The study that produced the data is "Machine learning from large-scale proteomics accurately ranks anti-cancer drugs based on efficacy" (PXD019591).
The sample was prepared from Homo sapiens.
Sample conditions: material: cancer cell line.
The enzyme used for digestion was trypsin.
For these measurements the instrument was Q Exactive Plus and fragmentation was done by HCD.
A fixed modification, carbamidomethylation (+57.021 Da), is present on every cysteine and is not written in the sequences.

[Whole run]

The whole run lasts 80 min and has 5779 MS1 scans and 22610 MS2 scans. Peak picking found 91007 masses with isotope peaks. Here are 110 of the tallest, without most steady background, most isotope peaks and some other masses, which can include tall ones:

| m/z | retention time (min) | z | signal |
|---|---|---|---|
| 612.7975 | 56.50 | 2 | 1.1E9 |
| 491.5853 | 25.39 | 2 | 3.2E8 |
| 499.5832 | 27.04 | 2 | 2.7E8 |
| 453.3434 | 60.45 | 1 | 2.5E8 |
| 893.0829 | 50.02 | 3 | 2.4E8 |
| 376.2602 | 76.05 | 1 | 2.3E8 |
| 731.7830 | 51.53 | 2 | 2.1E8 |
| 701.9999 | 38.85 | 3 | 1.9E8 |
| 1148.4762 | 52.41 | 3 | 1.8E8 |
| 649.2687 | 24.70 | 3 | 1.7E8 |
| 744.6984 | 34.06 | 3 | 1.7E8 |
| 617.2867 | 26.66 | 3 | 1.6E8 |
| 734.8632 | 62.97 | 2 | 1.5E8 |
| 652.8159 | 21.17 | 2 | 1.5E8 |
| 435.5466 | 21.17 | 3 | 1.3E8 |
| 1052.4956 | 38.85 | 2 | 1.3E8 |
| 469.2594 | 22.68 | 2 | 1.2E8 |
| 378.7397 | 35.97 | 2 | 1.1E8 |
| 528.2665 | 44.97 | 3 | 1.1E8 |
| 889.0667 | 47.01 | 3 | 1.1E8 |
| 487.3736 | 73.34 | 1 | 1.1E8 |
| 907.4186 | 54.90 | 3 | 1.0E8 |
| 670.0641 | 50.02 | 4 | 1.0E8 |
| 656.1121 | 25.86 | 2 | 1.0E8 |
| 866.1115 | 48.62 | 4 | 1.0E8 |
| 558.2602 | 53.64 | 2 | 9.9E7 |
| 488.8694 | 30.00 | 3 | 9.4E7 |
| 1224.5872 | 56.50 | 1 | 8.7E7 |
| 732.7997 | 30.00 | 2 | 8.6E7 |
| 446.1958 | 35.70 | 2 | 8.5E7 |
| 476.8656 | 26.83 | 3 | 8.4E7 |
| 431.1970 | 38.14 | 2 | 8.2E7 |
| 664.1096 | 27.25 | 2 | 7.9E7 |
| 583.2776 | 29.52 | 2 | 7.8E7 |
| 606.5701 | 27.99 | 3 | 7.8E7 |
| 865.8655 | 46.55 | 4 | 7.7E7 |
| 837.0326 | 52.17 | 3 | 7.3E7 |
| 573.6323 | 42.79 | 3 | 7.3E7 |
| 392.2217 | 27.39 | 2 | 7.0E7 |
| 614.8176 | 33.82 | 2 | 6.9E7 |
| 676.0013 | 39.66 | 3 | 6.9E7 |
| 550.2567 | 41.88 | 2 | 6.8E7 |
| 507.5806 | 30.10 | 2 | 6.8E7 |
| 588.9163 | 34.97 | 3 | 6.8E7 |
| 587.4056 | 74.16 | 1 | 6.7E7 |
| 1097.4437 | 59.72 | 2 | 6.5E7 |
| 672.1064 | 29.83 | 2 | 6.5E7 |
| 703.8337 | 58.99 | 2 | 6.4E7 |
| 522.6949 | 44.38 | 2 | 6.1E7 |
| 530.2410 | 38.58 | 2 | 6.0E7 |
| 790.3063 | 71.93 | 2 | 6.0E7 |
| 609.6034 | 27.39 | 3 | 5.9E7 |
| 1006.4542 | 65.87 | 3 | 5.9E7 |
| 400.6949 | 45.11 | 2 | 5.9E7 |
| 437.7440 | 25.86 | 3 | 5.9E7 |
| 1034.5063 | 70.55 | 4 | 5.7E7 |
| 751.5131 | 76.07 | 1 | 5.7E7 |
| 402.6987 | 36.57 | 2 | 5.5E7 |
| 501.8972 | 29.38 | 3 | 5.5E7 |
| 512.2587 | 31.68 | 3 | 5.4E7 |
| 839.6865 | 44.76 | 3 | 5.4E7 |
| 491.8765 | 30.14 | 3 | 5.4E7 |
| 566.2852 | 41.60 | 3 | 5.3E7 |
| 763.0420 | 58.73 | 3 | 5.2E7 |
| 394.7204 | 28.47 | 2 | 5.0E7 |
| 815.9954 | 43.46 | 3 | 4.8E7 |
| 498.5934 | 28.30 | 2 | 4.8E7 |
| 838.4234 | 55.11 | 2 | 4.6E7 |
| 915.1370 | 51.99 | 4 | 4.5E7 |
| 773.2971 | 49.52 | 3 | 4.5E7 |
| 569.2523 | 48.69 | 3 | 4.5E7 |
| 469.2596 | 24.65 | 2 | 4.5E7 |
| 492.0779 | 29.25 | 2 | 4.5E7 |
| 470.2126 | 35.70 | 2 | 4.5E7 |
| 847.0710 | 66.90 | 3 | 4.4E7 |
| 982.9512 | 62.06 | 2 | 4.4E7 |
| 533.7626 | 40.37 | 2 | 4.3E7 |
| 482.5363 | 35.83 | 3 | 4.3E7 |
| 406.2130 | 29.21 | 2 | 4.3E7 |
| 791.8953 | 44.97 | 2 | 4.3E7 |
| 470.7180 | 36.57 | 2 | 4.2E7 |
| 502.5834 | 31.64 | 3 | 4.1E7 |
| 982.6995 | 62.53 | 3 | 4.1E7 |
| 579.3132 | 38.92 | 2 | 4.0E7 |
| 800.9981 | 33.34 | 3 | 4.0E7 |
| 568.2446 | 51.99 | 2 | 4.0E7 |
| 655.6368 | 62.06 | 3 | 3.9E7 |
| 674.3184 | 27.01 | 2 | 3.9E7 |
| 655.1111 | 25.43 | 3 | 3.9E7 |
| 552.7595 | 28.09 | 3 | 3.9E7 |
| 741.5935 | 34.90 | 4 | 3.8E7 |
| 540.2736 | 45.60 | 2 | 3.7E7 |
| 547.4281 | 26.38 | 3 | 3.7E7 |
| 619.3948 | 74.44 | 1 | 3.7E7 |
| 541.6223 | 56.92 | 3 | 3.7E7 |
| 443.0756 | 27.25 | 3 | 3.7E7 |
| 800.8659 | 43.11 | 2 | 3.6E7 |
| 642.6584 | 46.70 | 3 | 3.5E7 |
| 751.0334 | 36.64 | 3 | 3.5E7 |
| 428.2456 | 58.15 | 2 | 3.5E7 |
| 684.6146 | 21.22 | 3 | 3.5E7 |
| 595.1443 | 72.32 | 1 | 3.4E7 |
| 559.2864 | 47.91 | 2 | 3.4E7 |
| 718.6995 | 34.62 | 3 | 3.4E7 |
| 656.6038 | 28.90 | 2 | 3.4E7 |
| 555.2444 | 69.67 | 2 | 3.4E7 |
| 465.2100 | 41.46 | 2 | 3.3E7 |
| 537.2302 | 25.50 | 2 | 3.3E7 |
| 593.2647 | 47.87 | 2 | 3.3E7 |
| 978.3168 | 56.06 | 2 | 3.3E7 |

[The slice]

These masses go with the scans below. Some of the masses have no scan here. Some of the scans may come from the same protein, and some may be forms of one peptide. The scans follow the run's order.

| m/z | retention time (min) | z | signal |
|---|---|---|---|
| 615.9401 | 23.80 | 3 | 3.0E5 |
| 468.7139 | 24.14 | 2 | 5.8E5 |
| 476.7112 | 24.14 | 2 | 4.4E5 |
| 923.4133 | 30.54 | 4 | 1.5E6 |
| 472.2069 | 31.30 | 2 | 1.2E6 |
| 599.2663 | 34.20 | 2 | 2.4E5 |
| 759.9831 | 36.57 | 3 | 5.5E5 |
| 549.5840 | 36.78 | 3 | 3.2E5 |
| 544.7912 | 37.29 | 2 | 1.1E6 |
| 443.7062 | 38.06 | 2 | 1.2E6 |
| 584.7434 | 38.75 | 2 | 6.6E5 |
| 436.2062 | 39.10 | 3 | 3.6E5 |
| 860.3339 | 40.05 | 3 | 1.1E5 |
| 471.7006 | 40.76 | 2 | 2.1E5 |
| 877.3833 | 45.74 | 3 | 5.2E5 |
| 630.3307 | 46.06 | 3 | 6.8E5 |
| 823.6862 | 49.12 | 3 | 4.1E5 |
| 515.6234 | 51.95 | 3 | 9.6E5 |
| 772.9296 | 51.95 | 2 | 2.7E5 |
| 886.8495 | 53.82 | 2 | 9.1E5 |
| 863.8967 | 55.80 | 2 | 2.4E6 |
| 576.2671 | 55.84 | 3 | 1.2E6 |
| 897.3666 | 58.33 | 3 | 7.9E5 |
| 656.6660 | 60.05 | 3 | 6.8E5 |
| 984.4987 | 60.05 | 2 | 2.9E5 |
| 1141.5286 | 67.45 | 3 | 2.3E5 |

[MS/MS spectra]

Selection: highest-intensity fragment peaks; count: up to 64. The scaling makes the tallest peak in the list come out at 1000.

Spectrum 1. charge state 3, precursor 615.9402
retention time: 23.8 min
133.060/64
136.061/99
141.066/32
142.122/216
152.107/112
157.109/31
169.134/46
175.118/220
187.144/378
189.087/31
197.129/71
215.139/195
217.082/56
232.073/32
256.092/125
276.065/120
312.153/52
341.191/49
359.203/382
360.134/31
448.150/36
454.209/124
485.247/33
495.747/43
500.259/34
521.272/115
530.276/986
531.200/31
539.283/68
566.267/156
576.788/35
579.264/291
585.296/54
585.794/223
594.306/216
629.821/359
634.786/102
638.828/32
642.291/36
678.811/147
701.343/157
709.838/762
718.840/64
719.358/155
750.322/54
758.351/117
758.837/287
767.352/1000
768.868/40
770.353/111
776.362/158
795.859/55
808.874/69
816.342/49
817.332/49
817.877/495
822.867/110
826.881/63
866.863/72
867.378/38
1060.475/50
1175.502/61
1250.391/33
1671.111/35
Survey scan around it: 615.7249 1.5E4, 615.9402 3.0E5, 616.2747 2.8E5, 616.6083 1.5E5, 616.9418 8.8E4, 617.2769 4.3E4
Proposed peptide: LTDCAQPSRPHGS[Phospho]PSR
ID confidence: almost certain
Protein: RNA polymerase II elongation factor ELL (ELL, P55199)
Peak annotations: y1 175.12 | y3 359.20 | y7 817.33 | y9 1060.48 | y10 2+ 579.26 | y12 2+ 678.81 | y13 2+ 758.84 | y14 2+ 816.34 | y15 2+ 866.86 | b2 215.14 | y1-H2O 157.11 | y3-H2O 341.19 | y5-H3PO4 485.25 | y7-H3PO4 719.36 | y10-H3PO4 2+ 530.28 | y11-H3PO4 2+ 594.31 | y11-NH3 2+ 634.79 | y12-H3PO4 2+ 629.82 | y13-H3PO4 2+ 709.84 | y13-NH3 2+ 750.32 | y14-H3PO4 2+ 767.35 | y15-H3PO4 2+ 817.88 | b2-H2O 197.13 | b3-H2O 312.15 | a2 187.14 | internal TD-CO 189.09 | internal TD 217.08 | internal CA 232.07 | internal DC 276.07 | internal CAQ 360.13 | internal TDCA 448.15

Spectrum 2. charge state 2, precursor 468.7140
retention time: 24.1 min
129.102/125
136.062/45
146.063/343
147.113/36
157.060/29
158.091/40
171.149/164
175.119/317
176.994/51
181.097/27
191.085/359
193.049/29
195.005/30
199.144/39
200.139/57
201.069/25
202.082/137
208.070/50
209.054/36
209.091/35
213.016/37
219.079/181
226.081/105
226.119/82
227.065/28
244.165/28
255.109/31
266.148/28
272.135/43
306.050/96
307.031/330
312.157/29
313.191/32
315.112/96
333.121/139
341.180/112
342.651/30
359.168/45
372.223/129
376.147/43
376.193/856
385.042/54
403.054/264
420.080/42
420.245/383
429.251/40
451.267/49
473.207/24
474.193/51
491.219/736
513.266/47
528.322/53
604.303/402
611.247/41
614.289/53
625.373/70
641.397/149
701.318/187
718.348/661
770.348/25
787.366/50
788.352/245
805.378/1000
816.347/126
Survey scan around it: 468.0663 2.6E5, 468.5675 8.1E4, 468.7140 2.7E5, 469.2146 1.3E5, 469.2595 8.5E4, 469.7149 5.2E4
Proposed peptide: MSNTQAER
ID confidence: highly likely
Protein: Protein S100-A7A (S100A7A, Q86SG5) (or a close relative)
Peak annotations: y1 175.12 | y5 604.30 | y6 718.35 | y7 805.38 | b2 219.08 | b3 333.12 | y1-NH3 158.09 | y6-NH3 701.32 | y7-H2O 787.37 | y7-NH3 788.35 | b2-H2O 201.07 | b3-H2O 315.11 | a2 191.09 | internal SN 202.08

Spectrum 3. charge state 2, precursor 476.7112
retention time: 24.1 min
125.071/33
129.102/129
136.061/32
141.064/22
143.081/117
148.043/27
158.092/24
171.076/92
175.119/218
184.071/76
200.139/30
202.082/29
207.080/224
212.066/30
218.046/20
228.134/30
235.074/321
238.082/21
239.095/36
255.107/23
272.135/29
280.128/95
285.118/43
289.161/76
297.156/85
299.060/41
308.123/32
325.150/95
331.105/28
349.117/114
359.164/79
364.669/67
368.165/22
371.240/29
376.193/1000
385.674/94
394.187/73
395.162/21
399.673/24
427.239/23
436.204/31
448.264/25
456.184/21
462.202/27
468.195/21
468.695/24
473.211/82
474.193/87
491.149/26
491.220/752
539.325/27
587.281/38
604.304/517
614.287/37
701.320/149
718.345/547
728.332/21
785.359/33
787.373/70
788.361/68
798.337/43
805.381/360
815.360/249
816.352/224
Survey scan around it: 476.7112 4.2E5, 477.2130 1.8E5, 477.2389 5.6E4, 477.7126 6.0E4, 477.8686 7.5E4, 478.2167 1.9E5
Against scan 2, this peptide measures about 15.99 Da heavier. Recurring here: that scan's y1, y5, y6 and y7. Moved by the same mass: that scan's b2 to 235.07, b3 to 349.12.
Proposed peptide: M[Oxidation]SNTQAER
ID confidence: almost certain
Protein: Protein S100-A7A (S100A7A, Q86SG5) (or a close relative)
Peak annotations: y1 175.12 | y5 604.30 | y6 718.35 | y7 805.38 | b2 235.07 | b3 349.12 | y1-NH3 158.09 | y5-NH3 587.28 | y6-NH3 701.32 | y7-H2O 787.37 | y7-H2O 2+ 394.19 | b2-CH4SO 171.08 | b3-CH4SO 285.12 | b3-H2O 331.11 | a2 207.08 | precursor-NH3 2+ 468.20 | precursor-NH3 2+ iso1 468.70

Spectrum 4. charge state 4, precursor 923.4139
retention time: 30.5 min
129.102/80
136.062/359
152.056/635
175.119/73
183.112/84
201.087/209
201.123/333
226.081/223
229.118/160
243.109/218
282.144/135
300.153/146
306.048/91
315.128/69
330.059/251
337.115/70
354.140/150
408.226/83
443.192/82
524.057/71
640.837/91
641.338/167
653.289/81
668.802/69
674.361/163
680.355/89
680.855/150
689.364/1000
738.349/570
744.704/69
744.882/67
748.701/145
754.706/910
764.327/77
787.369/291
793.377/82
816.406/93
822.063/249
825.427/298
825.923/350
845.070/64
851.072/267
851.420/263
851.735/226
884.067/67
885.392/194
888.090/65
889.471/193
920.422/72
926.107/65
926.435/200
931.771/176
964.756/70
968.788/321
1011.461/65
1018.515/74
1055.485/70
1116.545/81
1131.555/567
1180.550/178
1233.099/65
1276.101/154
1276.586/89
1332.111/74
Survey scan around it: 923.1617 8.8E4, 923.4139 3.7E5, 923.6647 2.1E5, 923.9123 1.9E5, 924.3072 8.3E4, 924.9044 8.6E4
Proposed peptide: EVAENQQNQSSDPEEEKGSQPPPAAES[Phospho]QSSLRR picked at isotope +1
ID confidence: less likely
Alternative assignments: EVAENQQNQSSDPEEEKGSQPPPAAESQSS[Phospho]LRR picked at isotope +1, less likely; EVAENQQNQSSDPEEEKGSQPPPAAESQS[Phospho]SLRR picked at isotope +1, less likely
Protein: Band 4.1-like protein 2 (EPB41L2, O43491)
Peak annotations (first sequence): y1 175.12 | y13 2+ 738.35 | y21 2+ 1180.55 | y21 3+ 787.37 | b2 229.12 | b3 300.15 | y7-H3PO4 2+ 408.23 | y12-H3PO4 2+ 640.84 | y13-H3PO4 2+ 689.36 | y14-H2O 2+ 793.38 | y16-H3PO4 2+ 825.43 | y17-H3PO4 2+ 889.47 | y19-H3PO4 2+ 1018.52 | y21-H3PO4 2+ 1131.56 | y24-H3PO4 2+ 1276.10 | b3-H2O 282.14 | b6-H2O 653.29 | a2 201.12 | internal AEN 315.13 | y12-H3PO4 2+ iso1 641.34 | y16-H3PO4 2+ iso1 825.92

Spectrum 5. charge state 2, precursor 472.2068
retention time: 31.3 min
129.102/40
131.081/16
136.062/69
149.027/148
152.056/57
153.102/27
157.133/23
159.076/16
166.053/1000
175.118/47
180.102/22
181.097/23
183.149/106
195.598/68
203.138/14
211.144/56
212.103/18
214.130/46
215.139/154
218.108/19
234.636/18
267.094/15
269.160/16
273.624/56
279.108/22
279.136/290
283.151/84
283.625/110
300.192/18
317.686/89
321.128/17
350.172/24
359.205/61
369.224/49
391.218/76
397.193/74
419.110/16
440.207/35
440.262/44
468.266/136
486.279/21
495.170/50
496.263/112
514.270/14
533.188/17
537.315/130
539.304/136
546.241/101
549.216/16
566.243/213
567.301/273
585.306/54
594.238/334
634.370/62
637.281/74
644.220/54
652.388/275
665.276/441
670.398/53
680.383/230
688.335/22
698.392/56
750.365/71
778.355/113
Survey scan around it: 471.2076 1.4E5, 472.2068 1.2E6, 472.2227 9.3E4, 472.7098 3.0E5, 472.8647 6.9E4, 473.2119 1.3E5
Proposed peptide: RGS[Phospho]NVALM[Oxidation]
ID confidence: almost certain
Protein: Tyrosine-protein phosphatase non-receptor type 7 (PTPN7, P35236)
Peak annotations: y1 166.05 | y2 279.14 | y3 350.17 | b2 214.13 | b4 495.17 | b5 594.24 | b6 665.28 | b7 778.36 | y2-CH4SO 215.14 | b3-H3PO4 283.15 | b4-H3PO4 397.19 | b5-H3PO4 496.26 | b6-H3PO4 567.30 | b7-H3PO4 680.38 | a5 566.24 | a6 637.28 | a7 750.37 | precursor-CH4SO 2+ 440.21

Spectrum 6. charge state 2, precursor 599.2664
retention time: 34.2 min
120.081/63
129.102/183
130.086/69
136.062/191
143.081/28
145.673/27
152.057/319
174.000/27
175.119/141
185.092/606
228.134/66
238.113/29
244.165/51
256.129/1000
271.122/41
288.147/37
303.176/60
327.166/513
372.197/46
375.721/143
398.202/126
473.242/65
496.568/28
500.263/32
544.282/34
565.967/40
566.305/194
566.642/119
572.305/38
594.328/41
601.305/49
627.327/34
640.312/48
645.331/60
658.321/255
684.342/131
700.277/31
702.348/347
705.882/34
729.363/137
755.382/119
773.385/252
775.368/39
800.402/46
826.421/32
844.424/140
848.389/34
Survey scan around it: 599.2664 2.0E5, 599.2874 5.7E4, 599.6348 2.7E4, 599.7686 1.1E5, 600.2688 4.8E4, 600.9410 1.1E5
Proposed peptide: [Acetyl]-AAAAAGTATS[Phospho]QR
ID confidence: highly likely
Alternative assignments: [Acetyl]-AAAAAGTAT[Phospho]SQR, less likely
Protein: Protein SGT1 homolog (SUGT1, Q9Y2Z0)
Peak annotations (first sequence): y1 175.12 | y2 303.18 | b2 185.09 | b3 256.13 | b4 327.17 | b5 398.20 | y3-H3PO4 372.20 | y4-H3PO4 473.24 | y5-H3PO4 544.28 | y6-H3PO4 645.33 | y7-H3PO4 702.35 | y8-H3PO4 773.39 | y9-H3PO4 844.42 | a3 228.13 | internal AA 143.08

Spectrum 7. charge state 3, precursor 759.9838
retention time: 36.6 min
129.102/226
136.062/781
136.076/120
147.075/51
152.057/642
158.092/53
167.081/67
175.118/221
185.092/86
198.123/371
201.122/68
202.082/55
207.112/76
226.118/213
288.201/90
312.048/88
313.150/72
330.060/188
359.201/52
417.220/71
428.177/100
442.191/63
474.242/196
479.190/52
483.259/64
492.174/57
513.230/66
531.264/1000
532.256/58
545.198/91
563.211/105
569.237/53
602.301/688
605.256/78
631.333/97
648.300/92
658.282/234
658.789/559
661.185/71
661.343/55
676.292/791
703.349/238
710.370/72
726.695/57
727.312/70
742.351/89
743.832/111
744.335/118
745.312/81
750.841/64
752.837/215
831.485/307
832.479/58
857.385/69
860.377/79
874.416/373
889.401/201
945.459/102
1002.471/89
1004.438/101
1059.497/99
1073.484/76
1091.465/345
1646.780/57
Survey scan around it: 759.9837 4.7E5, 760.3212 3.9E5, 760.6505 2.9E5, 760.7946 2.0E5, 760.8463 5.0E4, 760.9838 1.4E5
Proposed peptide: AYS[Phospho]GSDLPSSSSGGANGTAGGGGGAR
ID confidence: about even
Alternative assignments: AYSGS[Phospho]DLPSSSSGGANGTAGGGGGAR, about even
Protein: E3 ubiquitin-protein ligase ZNRF2 (ZNRF2, Q8NHG8)
Peak annotations (first sequence): y1 175.12 | y5 417.22 | y6 474.24 | y7 531.26 | y8 602.30 | y9 703.35 | y11 874.42 | y12 945.46 | y13 1002.47 | y14 1059.50 | y19 2+ 752.84 | b6 661.19 | y1-NH3 158.09 | y10-H2O 742.35 | y11-NH3 857.39 | y19-H2O 2+ 743.83 | y19-NH3 2+ 744.34 | b6-H3PO4 563.21 | b7-H3PO4 676.29 | b9-H3PO4 860.38 | a2 207.11 | internal PS-H2O 167.08 | internal PS 185.09 | internal SGG 202.08 | Y immonium 136.08

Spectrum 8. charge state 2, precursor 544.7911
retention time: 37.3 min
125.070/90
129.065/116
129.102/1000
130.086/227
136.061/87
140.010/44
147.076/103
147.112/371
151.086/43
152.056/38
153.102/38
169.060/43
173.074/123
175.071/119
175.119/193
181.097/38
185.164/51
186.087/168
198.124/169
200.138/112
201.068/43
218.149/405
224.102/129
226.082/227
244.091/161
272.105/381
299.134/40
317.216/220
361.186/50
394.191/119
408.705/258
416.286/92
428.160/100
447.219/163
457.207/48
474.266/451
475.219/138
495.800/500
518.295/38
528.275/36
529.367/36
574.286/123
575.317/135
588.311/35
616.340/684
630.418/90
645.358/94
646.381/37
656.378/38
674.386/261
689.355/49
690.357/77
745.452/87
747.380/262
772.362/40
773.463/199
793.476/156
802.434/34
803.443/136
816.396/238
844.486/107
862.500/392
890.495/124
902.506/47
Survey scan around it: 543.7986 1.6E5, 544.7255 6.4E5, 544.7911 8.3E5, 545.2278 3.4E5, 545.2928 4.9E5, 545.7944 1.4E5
Proposed peptide: KS[Phospho]YTLVVAK
ID confidence: almost certain
Protein: Band 4.1-like protein 2 (EPB41L2, O43491)
Peak annotations: y1 147.11 | y2 218.15 | y3 317.22 | y4 416.29 | y5 529.37 | y6 630.42 | y7 793.48 | b6 772.36 | y1-H2O 129.10 | y1-NH3 130.09 | y2-H2O 200.14 | y8-H3PO4 862.50 | b2-H3PO4 198.12 | b3-H3PO4 361.19 | b5-H3PO4 575.32 | b6-H3PO4 674.39 | b7-H3PO4 773.46 | b8-H3PO4 844.49 | precursor-H3PO4 2+ 495.80

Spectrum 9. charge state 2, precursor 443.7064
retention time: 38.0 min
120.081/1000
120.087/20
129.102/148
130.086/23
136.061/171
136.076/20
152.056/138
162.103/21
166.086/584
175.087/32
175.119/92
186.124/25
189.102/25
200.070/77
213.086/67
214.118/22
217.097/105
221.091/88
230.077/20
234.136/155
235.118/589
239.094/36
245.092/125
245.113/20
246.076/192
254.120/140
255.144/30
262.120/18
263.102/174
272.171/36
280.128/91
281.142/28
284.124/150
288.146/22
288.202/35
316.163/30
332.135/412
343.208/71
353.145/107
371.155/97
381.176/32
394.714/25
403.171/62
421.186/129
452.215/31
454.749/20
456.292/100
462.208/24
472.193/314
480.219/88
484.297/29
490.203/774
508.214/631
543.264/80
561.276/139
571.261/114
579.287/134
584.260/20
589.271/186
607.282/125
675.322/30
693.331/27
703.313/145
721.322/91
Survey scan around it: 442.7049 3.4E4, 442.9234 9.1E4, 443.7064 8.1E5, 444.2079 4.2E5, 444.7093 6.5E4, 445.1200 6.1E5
Proposed peptide: HPDASVNF
ID confidence: almost certain
Protein: High mobility group protein B1 (HMGB1, P09429)
Peak annotations: y1 166.09 | y2 280.13 | b2 235.12 | b4 421.19 | b5 508.21 | b6 607.28 | b7 721.32 | y2-H2O 262.12 | y2-NH3 263.10 | b3-H2O 332.14 | b4-H2O 403.17 | b5-H2O 490.20 | b6-H2O 589.27 | b7-H2O 703.31 | a5 480.22 | a6 579.29 | a7 693.33 | internal VN-CO 186.12 | internal PD 213.09 | internal VN 214.12 | internal PDA 284.12 | internal PDAS 371.16 | F immonium 120.08

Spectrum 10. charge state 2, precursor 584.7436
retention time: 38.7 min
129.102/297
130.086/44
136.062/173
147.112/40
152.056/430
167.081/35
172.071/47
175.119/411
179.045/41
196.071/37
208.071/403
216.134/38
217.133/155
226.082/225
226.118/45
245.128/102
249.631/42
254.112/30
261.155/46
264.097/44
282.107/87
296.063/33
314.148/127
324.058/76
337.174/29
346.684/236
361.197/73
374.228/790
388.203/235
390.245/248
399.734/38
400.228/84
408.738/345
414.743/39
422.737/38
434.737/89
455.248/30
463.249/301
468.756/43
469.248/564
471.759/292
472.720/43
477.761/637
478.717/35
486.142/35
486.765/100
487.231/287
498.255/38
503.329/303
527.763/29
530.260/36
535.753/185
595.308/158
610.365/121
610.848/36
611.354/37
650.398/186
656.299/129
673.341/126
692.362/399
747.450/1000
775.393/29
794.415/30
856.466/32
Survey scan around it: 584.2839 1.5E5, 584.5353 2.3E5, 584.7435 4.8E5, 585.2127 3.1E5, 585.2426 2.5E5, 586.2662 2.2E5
Proposed peptide: S[Phospho]SS[Phospho]PFLSKR
ID confidence: more likely than not
Alternative assignments: SS[Phospho]S[Phospho]PFLSKR, less likely
Protein: Cyclin-dependent kinase 12 (CDK12, Q9NYV4)
Peak annotations (first sequence): y1 175.12 | y3 390.25 | y4 503.33 | y5 650.40 | y6 747.45 | y6 2+ 374.23 | y7-H3PO4 2+ 408.74 | b3-H3PO4 324.06 | precursor-H3PO4 2+ 535.75

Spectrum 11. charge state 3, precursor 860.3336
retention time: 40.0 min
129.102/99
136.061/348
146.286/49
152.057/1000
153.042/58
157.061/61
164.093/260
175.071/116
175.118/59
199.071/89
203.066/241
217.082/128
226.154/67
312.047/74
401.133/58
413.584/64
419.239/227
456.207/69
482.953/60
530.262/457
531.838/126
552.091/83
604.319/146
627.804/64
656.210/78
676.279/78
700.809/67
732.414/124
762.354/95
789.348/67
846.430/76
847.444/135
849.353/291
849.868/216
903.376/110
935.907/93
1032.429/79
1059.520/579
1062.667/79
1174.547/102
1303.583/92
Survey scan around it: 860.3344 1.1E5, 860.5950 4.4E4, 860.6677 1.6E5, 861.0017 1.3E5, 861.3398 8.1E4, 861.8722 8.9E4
Proposed peptide: SDTDTGVCS[Phospho]GTDEDPDDKNAPFR
ID confidence: more likely than not
Alternative assignments: SDTDTGVCSGT[Phospho]DEDPDDKNAPFR, less likely
Protein: WD repeat-containing protein 44 (WDR44, Q5JSH3)
Peak annotations (first sequence): y1 175.12 | y3 419.24 | y5 604.32 | y6 732.41 | y7 847.44 | y9 1059.52 | y9 2+ 530.26 | y10 1174.55 | y11 1303.58 | b2 203.07 | b7 676.28 | y12-H2O 2+ 700.81 | y16-H3PO4 2+ 903.38 | b4-H2O 401.13 | a2 175.07 | internal DT-H2O 199.07 | internal DT 217.08 | internal PDDK 456.21

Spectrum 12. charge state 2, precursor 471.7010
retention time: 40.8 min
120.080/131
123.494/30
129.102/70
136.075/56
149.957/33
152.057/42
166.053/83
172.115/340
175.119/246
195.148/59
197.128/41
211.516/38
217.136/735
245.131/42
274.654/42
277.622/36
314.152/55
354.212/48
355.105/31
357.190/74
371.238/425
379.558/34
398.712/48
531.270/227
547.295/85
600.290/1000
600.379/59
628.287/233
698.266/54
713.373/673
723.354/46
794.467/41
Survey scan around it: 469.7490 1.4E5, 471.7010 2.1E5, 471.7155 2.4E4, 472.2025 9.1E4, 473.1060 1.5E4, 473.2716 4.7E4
Proposed peptide: MLS[Phospho]CPVR
ID confidence: almost certain
Protein: AP-4 complex accessory subunit RUSC2 (RUSC2, Q8N2Y8)
Peak annotations: y1 175.12 | y3 371.24 | y4 531.27 | y5 698.27 | b2 245.13 | y3-NH3 354.21 | y5-H3PO4 600.29 | y6-H3PO4 713.37 | y6-H3PO4 2+ 357.19 | b3-H3PO4 314.15 | a2 217.14 | internal PV 197.13

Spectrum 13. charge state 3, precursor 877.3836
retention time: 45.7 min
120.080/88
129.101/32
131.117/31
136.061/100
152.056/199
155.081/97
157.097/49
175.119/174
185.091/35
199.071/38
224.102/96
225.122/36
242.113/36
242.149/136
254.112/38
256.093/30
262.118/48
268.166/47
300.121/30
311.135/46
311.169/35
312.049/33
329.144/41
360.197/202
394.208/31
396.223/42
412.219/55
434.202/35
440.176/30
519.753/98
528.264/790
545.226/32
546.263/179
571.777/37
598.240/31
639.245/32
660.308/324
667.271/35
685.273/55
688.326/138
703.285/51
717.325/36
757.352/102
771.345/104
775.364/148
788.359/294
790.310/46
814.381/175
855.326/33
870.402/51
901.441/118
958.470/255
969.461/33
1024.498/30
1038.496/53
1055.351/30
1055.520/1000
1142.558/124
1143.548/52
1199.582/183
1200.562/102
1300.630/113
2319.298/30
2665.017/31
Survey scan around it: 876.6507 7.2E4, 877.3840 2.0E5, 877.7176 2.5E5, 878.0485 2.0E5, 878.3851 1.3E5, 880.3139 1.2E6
Proposed peptide: LQS[Phospho]TEFSPSGSETGSPGLQNGEGQR
ID confidence: more likely than not
Alternative assignments: LQST[Phospho]EFSPSGSETGSPGLQNGEGQR, less likely; LQSTEFS[Phospho]PSGSETGSPGLQNGEGQR, less likely
Protein: Dematin (DMTN, Q08495)
Peak annotations (first sequence): y1 175.12 | y3 360.20 | y5 546.26 | y6 660.31 | y7 788.36 | y8 901.44 | y9 958.47 | y10 1055.52 | y10 2+ 528.26 | y11 1142.56 | y11 2+ 571.78 | y12 1199.58 | y13 1300.63 | b2 242.15 | b5 639.25 | y7-NH3 771.35 | y10-NH3 1038.50 | y10-NH3 2+ 519.75 | y18-H2O 2+ 870.40 | b2-NH3 225.12 | b3-H3PO4 311.17 | b4-H3PO4 412.22 | b6-H3PO4 688.33 | b7-H3PO4 775.36 | b7-H2O 855.33 | internal PG 155.08 | internal SP-CO 157.10 | internal SP 185.09 | internal PSG-H2O 224.10 | internal PSG 242.11 | internal PGL 268.17 | internal SPSG 329.14 | internal PGLQ 396.22 | F immonium 120.08

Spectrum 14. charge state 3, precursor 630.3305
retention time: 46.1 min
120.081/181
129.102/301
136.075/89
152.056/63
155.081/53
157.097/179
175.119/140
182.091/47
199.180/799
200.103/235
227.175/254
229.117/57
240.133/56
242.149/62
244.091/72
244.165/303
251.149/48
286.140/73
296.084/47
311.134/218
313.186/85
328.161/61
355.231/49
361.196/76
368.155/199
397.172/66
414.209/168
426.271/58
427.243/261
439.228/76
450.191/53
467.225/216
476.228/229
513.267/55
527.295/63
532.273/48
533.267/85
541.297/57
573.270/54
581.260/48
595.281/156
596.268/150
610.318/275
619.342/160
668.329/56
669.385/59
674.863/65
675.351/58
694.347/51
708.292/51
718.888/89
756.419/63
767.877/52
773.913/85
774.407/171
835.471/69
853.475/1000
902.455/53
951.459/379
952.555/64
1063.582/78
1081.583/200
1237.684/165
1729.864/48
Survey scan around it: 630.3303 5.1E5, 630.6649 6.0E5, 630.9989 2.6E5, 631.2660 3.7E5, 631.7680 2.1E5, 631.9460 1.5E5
Proposed peptide: LLQAQGVEVPSKDS[Phospho]LPK
ID confidence: highly likely
Protein: Eukaryotic translation initiation factor 5B (EIF5B, O60841)
Peak annotations: y2 244.17 | y8 951.46 | y8 2+ 476.23 | y12 2+ 668.33 | y14 2+ 767.88 | b2 227.18 | b3 355.23 | b4 426.27 | y1-H2O 129.10 | y5-H3PO4 541.30 | y5-H2O 2+ 311.13 | y6-H3PO4 669.39 | y7-H3PO4 756.42 | y8-H3PO4 853.48 | y8-H3PO4 2+ 427.24 | y8-H2O 2+ 467.23 | y9-H3PO4 952.56 | y10-H3PO4 1081.58 | y12-H3PO4 1237.68 | y12-H3PO4 2+ 619.34 | y14-H3PO4 2+ 718.89 | b13-NH3 2+ 674.86 | a2 199.18 | internal GV 157.10 | internal QA 200.10 | internal VE 229.12 | internal LQ 242.15 | internal GVE 286.14 | internal LQA 313.19 | internal QAQ 328.16 | internal PSKDS[Phospho]L 708.29

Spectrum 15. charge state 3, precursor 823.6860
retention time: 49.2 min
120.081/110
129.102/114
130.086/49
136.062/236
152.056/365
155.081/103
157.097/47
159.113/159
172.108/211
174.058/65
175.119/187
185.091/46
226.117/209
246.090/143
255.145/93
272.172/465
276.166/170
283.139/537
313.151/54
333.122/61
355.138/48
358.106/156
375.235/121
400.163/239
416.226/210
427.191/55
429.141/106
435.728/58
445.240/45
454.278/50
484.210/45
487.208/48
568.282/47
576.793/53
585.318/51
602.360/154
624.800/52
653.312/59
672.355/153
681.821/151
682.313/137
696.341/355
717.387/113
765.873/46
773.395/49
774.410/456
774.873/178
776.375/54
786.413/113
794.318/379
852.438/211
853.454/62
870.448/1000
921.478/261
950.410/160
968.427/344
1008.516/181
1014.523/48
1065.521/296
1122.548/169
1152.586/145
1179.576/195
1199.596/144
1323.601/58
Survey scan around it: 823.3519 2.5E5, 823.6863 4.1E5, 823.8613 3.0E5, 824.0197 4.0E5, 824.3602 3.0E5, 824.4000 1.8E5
Proposed peptide: MNSPSQSSPGMNPGQPTSMLS[Phospho]PR picked at isotope +1
ID confidence: almost certain
Protein: Nuclear receptor coactivator 2 (NCOA2, Q15596)
Peak annotations: y1 175.12 | y2 272.17 | y8 968.43 | b2 246.09 | b3 333.12 | y2-NH3 255.15 | y4-H3PO4 454.28 | y5-H3PO4 585.32 | y6-H3PO4 672.36 | y7-H3PO4 773.40 | y8-H3PO4 870.45 | y8-H2O 950.41 | y8-H3PO4 2+ 435.73 | y11-H3PO4 1152.59 | y11-H3PO4 2+ 576.79 | y15-H3PO4 2+ 776.38 | internal PGQ 283.14 | internal PSQ 313.15 | internal PGMN 400.16

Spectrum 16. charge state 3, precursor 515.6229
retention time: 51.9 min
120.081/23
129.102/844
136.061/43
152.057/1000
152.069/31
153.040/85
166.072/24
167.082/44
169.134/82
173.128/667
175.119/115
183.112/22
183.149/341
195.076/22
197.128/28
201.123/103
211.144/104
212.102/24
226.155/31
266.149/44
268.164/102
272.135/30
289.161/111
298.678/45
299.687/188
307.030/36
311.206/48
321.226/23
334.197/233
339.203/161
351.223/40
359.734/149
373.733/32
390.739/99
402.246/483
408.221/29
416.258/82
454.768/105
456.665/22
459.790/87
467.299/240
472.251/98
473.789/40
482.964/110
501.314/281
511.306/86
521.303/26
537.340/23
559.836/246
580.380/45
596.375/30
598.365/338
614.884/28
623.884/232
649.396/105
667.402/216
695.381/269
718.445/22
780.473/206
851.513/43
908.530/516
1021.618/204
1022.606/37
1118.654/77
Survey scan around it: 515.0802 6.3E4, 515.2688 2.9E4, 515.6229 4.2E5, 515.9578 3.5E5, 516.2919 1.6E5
Proposed peptide: SIKPLGAIS[Phospho]PVLNR
ID confidence: almost certain
Protein: PDZ domain-containing protein 8 (PDZD8, Q8NEN9)
Peak annotations: y1 175.12 | y2 289.16 | y3 402.25 | y4 501.31 | y5 598.37 | y5 2+ 299.69 | b2 201.12 | b6 596.38 | y2-NH3 272.14 | y6-H3PO4 2+ 334.20 | y7-H3PO4 780.47 | y7-H3PO4 2+ 390.74 | y8-H3PO4 851.51 | y9-H3PO4 908.53 | y9-H3PO4 2+ 454.77 | y10-H3PO4 1021.62 | y10-H3PO4 2+ 511.31 | y11-H3PO4 2+ 559.84 | y12-H3PO4 2+ 623.88 | b2-H2O 183.11 | b3-H2O 311.21 | b7-H2O 649.40 | b10-H3PO4 2+ 473.79 | a2 173.13 | precursor-H3PO4 3+ 482.96 | internal PV-CO 169.13 | internal PL-CO 183.15 | internal PV 197.13 | internal PL 211.14 | internal KP 226.16 | internal PLG 268.16 | internal PLGA 339.20

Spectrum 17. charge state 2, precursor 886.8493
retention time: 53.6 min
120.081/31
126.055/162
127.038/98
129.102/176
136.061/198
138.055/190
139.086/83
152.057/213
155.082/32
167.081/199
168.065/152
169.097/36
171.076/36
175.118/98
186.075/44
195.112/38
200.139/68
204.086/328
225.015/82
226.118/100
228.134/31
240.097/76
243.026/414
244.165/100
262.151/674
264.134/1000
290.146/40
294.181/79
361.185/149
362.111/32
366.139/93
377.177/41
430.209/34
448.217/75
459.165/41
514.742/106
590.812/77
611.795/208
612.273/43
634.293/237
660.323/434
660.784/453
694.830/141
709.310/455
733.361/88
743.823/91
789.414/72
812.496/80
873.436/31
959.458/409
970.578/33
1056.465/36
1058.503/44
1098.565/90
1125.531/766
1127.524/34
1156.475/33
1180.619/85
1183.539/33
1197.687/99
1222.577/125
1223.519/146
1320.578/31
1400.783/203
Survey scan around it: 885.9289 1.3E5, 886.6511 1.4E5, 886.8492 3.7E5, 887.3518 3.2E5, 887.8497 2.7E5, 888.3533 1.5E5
Proposed peptide: STS[Phospho]PPPS[Phospho]PEVWADSR
ID confidence: highly likely
Alternative assignments: S[Phospho]TSPPPS[Phospho]PEVWADSR, less likely
Protein: Dematin (DMTN, Q08495)
Peak annotations (first sequence): y1 175.12 | y2 262.15 | y3 377.18 | y4 448.22 | y5 634.29 | y6 733.36 | y8 959.46 | y11 2+ 660.78 | y12 2+ 709.31 | y4-H2O 430.21 | y9-H3PO4 2+ 514.74 | y10-H3PO4 1125.53 | y11-H3PO4 1222.58 | y11-H3PO4 2+ 611.80 | y12-H3PO4 2+ 660.32 | y13-H3PO4 2+ 743.82 | b2-H2O 171.08 | internal PP 195.11 | internal S[Phospho]PP 362.11 | internal S[Phospho]PPP 459.17

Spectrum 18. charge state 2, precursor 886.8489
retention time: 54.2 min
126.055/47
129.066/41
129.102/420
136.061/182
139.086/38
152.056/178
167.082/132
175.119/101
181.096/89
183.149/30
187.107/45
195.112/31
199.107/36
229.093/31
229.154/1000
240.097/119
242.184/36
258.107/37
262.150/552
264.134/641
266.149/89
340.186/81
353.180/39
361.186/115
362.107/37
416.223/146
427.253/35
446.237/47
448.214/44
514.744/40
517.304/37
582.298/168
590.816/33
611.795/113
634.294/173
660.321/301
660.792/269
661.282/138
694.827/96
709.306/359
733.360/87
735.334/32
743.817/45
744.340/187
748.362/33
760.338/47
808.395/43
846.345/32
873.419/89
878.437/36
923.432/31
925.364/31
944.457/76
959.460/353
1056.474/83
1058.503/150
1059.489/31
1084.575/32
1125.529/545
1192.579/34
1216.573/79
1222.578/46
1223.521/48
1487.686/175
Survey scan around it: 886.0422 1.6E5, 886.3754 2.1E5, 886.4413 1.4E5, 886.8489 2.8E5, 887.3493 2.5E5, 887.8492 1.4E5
The same precursor as scan 17. The peaks in common include scan 17's y1, y2, y4, y5, y6, y8 and y12 2+.
Proposed peptide: STS[Phospho]PPPS[Phospho]PEVWADSR
ID confidence: highly likely
Alternative assignments: S[Phospho]TSPPPS[Phospho]PEVWADSR, less likely
Protein: Dematin (DMTN, Q08495)
Peak annotations (first sequence): y1 175.12 | y2 262.15 | y4 448.21 | y5 634.29 | y6 733.36 | y8 959.46 | y10 1223.52 | y12 2+ 709.31 | y9-H3PO4 2+ 514.74 | y10-H3PO4 1125.53 | y11-H3PO4 1222.58 | y11-H3PO4 2+ 611.80 | y12-H3PO4 2+ 660.32 | y13-H3PO4 2+ 743.82 | b3-H3PO4 258.11

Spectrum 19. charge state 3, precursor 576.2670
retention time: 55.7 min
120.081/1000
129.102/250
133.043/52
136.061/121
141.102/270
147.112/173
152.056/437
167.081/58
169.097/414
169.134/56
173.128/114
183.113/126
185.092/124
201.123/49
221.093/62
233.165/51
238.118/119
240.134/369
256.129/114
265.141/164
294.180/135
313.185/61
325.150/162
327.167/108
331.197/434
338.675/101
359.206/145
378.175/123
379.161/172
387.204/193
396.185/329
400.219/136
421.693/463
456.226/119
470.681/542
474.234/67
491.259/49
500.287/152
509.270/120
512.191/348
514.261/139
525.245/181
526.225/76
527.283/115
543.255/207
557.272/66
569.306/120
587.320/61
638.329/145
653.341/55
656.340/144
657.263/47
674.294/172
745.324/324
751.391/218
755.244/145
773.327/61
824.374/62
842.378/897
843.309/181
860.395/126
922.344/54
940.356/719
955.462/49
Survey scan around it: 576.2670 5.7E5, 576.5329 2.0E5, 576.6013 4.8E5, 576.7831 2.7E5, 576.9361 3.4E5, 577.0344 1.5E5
Proposed peptide: LSSPAAFLPACNS[Phospho]PSK
ID confidence: almost certain
Protein: C2 domain-containing protein 5 (C2CD5, Q86YS7)
Peak annotations: y1 147.11 | y3 331.20 | y7 843.31 | y8 940.36 | y8 2+ 470.68 | b2 201.12 | b6 527.28 | y1-H2O 129.10 | y3-H2O 313.19 | y4-H3PO4 400.22 | y5-H3PO4 514.26 | y6-H3PO4 674.29 | y6-NH3 755.24 | y7-H3PO4 745.32 | y8-H3PO4 842.38 | y8-H2O 922.34 | y8-H3PO4 2+ 421.69 | y9-H3PO4 955.46 | b2-H2O 183.11 | b6-H2O 509.27 | b7-H2O 656.34 | a2 173.13 | internal PA-CO 141.10 | internal SP-H2O 167.08 | internal PA 169.10 | internal SP 185.09 | internal SPA-H2O 238.12 | internal PAA 240.13 | internal SPA 256.13 | internal SPAA 327.17 | internal PAAF 387.20 | internal PAAFL 500.29 | F immonium 120.08 | C(cam) immonium 133.04

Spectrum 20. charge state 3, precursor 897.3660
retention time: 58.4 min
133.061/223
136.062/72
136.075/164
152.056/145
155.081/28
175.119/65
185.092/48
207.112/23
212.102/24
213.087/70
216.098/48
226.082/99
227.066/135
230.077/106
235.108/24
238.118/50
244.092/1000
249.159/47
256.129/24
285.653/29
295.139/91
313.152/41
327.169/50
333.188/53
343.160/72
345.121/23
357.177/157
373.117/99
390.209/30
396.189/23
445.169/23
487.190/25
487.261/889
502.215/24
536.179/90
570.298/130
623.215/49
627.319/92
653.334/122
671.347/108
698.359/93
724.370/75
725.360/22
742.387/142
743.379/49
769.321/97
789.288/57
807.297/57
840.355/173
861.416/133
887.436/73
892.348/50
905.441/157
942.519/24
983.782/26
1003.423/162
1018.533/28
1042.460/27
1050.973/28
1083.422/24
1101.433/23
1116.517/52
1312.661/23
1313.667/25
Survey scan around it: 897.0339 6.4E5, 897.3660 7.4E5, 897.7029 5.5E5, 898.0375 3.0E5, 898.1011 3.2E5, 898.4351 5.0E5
Proposed peptide: DQLPDCYSTT[Phospho]PGGTLYATT[Phospho]PGGTR picked at isotope +1
ID confidence: more likely than not
Alternative assignments: DQLPDCYST[Phospho]TPGGTLYATT[Phospho]PGGTR picked at isotope +1, less likely; DQLPDCYS[Phospho]TTPGGTLYATT[Phospho]PGGTR picked at isotope +1, less likely
Protein: Eukaryotic translation initiation factor 4E-binding protein 3 (EIF4EBP3, O60516)
Peak annotations (first sequence): y1 175.12 | y3 333.19 | y4 390.21 | y5 487.26 | y7 769.32 | y8 840.36 | y9 1003.42 | y9 2+ 502.22 | b2 244.09 | b3 357.18 | b7 892.35 | y6-H3PO4 570.30 | y6-H3PO4 2+ 285.65 | y7-H3PO4 671.35 | y8-H3PO4 742.39 | y9-H3PO4 905.44 | y10-H3PO4 1018.53 | b2-H2O 226.08 | b2-NH3 227.07 | a2 216.10 | internal PG 155.08 | internal PD-CO 185.09 | internal YA-CO 207.11 | internal PGG 212.10 | internal PD 213.09 | internal YA 235.11 | internal PGGT 313.15 | internal PDC 373.12 | internal PDCY 536.18 | internal PDCYS 623.22 | Y immonium 136.08

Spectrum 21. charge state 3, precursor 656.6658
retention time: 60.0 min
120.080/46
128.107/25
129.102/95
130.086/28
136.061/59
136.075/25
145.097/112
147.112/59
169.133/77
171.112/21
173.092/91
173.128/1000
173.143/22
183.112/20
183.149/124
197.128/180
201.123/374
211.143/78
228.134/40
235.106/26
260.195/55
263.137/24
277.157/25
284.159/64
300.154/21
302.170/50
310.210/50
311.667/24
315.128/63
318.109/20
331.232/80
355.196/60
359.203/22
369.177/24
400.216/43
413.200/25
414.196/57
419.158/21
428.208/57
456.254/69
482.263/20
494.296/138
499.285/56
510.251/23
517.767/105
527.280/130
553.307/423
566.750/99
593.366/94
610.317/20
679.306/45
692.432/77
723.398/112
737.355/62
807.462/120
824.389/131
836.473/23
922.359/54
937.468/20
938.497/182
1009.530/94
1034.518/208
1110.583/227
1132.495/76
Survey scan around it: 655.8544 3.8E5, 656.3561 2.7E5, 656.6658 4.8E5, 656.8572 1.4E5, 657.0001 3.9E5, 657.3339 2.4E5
Proposed peptide: VAENIPVIPLSDS[Phospho]PPPSR
ID confidence: almost certain
Protein: NK-tumor recognition protein (NKTR, P30414)
Peak annotations: y3 359.20 | y4 456.25 | y5 553.31 | y5 2+ 277.16 | y8 922.36 | y10 1132.50 | y10 2+ 566.75 | b2 171.11 | b3 300.15 | b4 414.20 | b5 527.28 | b7 723.40 | y6-H3PO4 2+ 311.67 | y7-H3PO4 737.36 | y7-H3PO4 2+ 369.18 | y8-H3PO4 824.39 | y9-H3PO4 937.47 | y10-H3PO4 1034.52 | y10-H3PO4 2+ 517.77 | b5-NH3 510.25 | a5 499.29 | internal IPV 310.21 | internal AEN 315.13 | internal PLSD 413.20 | internal AENI 428.21

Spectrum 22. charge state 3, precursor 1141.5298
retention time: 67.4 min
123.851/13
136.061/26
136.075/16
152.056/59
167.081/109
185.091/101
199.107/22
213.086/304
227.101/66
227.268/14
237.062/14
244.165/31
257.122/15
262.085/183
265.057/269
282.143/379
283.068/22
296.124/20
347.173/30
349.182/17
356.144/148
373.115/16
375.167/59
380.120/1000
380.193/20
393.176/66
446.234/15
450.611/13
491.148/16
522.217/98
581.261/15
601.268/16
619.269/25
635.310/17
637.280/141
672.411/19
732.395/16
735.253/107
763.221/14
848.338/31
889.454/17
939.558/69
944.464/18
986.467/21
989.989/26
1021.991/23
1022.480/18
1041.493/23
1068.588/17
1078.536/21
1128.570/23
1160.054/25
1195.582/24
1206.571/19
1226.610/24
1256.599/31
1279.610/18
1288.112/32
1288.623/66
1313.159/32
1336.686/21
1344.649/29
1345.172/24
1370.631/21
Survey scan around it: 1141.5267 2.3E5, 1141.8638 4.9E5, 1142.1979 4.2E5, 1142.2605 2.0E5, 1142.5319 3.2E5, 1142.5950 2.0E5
Proposed peptide: GGM[Oxidation]IQTAEQYQFLHHTLALYAGQLPEEPS[Phospho]P
ID confidence: highly likely
Protein: Tyrosine-protein phosphatase non-receptor type 7 (PTPN7, P35236)
Peak annotations: y2 283.07 | y3 380.12 | y6 735.25 | y7 848.34 | b3 262.09 | b4 375.17 | b17 2+ 986.47 | b18 2+ 1021.99 | b19 2+ 1078.54 | b20 2+ 1160.05 | b21 2+ 1195.58 | b23 2+ 1288.11 | b24 2+ 1344.65 | y2-H3PO4 185.09 | y2-H2O 265.06 | y3-H3PO4 282.14 | y4-H2O 491.15 | y6-H3PO4 637.28 | b23-NH3 2+ 1279.61 | a4 347.17 | internal PE-CO 199.11 | internal PE 227.10 | internal AGQ 257.12 | internal PEE 356.14 | Y immonium 136.08 | b23 2+ iso1 1288.62

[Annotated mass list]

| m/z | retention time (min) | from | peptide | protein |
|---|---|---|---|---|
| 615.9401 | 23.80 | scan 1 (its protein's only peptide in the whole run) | LTDCAQPSRPHGS[Phospho]PSR | ELL (rests on one peptide) |
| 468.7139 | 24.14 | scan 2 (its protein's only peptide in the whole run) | MSNTQAER | S100A7A (or a close relative) (rests on one peptide) |
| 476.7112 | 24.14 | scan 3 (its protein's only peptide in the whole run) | M[Oxidation]SNTQAER | S100A7A (or a close relative) (rests on one peptide) |
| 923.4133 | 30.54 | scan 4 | EVAENQQNQSSDPEEEKGSQPPPAAES[Phospho]QSSLRR picked at isotope +1 (site uncertain) | EPB41L2 |
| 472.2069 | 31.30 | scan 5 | RGS[Phospho]NVALM[Oxidation] | PTPN7 |
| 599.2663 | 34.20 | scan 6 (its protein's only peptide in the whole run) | [Acetyl]-AAAAAGTATS[Phospho]QR (site uncertain) | SUGT1 (rests on one peptide) |
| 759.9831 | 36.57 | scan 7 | AYS[Phospho]GSDLPSSSSGGANGTAGGGGGAR (site uncertain) | ZNRF2 |
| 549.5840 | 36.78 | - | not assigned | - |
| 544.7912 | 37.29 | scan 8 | KS[Phospho]YTLVVAK | EPB41L2 |
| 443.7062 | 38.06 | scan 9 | HPDASVNF | HMGB1 |
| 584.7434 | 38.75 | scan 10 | S[Phospho]SS[Phospho]PFLSKR (site uncertain) | CDK12 |
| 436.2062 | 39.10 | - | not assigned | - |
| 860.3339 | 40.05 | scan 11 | SDTDTGVCS[Phospho]GTDEDPDDKNAPFR (site uncertain) | WDR44 |
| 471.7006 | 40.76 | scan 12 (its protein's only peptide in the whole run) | MLS[Phospho]CPVR | RUSC2 (rests on one peptide) |
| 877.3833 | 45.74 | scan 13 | LQS[Phospho]TEFSPSGSETGSPGLQNGEGQR (site uncertain) | DMTN |
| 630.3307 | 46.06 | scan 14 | LLQAQGVEVPSKDS[Phospho]LPK | EIF5B |
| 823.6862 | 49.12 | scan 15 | MNSPSQSSPGMNPGQPTSMLS[Phospho]PR picked at isotope +1 | NCOA2 |
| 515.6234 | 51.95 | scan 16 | SIKPLGAIS[Phospho]PVLNR | PDZD8 |
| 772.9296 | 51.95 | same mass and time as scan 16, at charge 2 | SIKPLGAIS[Phospho]PVLNR | PDZD8 |
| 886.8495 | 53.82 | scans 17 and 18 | STS[Phospho]PPPS[Phospho]PEVWADSR (site uncertain) | DMTN |
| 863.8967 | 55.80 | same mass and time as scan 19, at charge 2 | LSSPAAFLPACNS[Phospho]PSK | C2CD5 |
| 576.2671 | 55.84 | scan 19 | LSSPAAFLPACNS[Phospho]PSK | C2CD5 |
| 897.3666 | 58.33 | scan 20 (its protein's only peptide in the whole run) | DQLPDCYSTT[Phospho]PGGTLYATT[Phospho]PGGTR picked at isotope +1 (site uncertain) | EIF4EBP3 (rests on one peptide) |
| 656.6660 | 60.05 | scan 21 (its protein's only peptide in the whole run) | VAENIPVIPLSDS[Phospho]PPPSR | NKTR (rests on one peptide) |
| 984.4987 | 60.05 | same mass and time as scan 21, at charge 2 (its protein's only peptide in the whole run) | VAENIPVIPLSDS[Phospho]PPPSR | NKTR (rests on one peptide) |
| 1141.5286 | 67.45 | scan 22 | GGM[Oxidation]IQTAEQYQFLHHTLALYAGQLPEEPS[Phospho]P | PTPN7 |

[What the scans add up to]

- Scans 4 and 8: 2 peptides of Band 4.1-like protein 2 (EPB41L2, O43491). These scans cover residues 29-61 and 86-94 of its 1005 residues.
- Scans 5 and 22: 2 peptides of Tyrosine-protein phosphatase non-receptor type 7 (PTPN7, P35236). These scans cover residues 42-49 and 331-360 of its 360 residues.
- Scans 13, 17 and 18: 2 peptides of Dematin (DMTN, Q08495). These scans cover residues 90-104 and 301-325 of its 405 residues.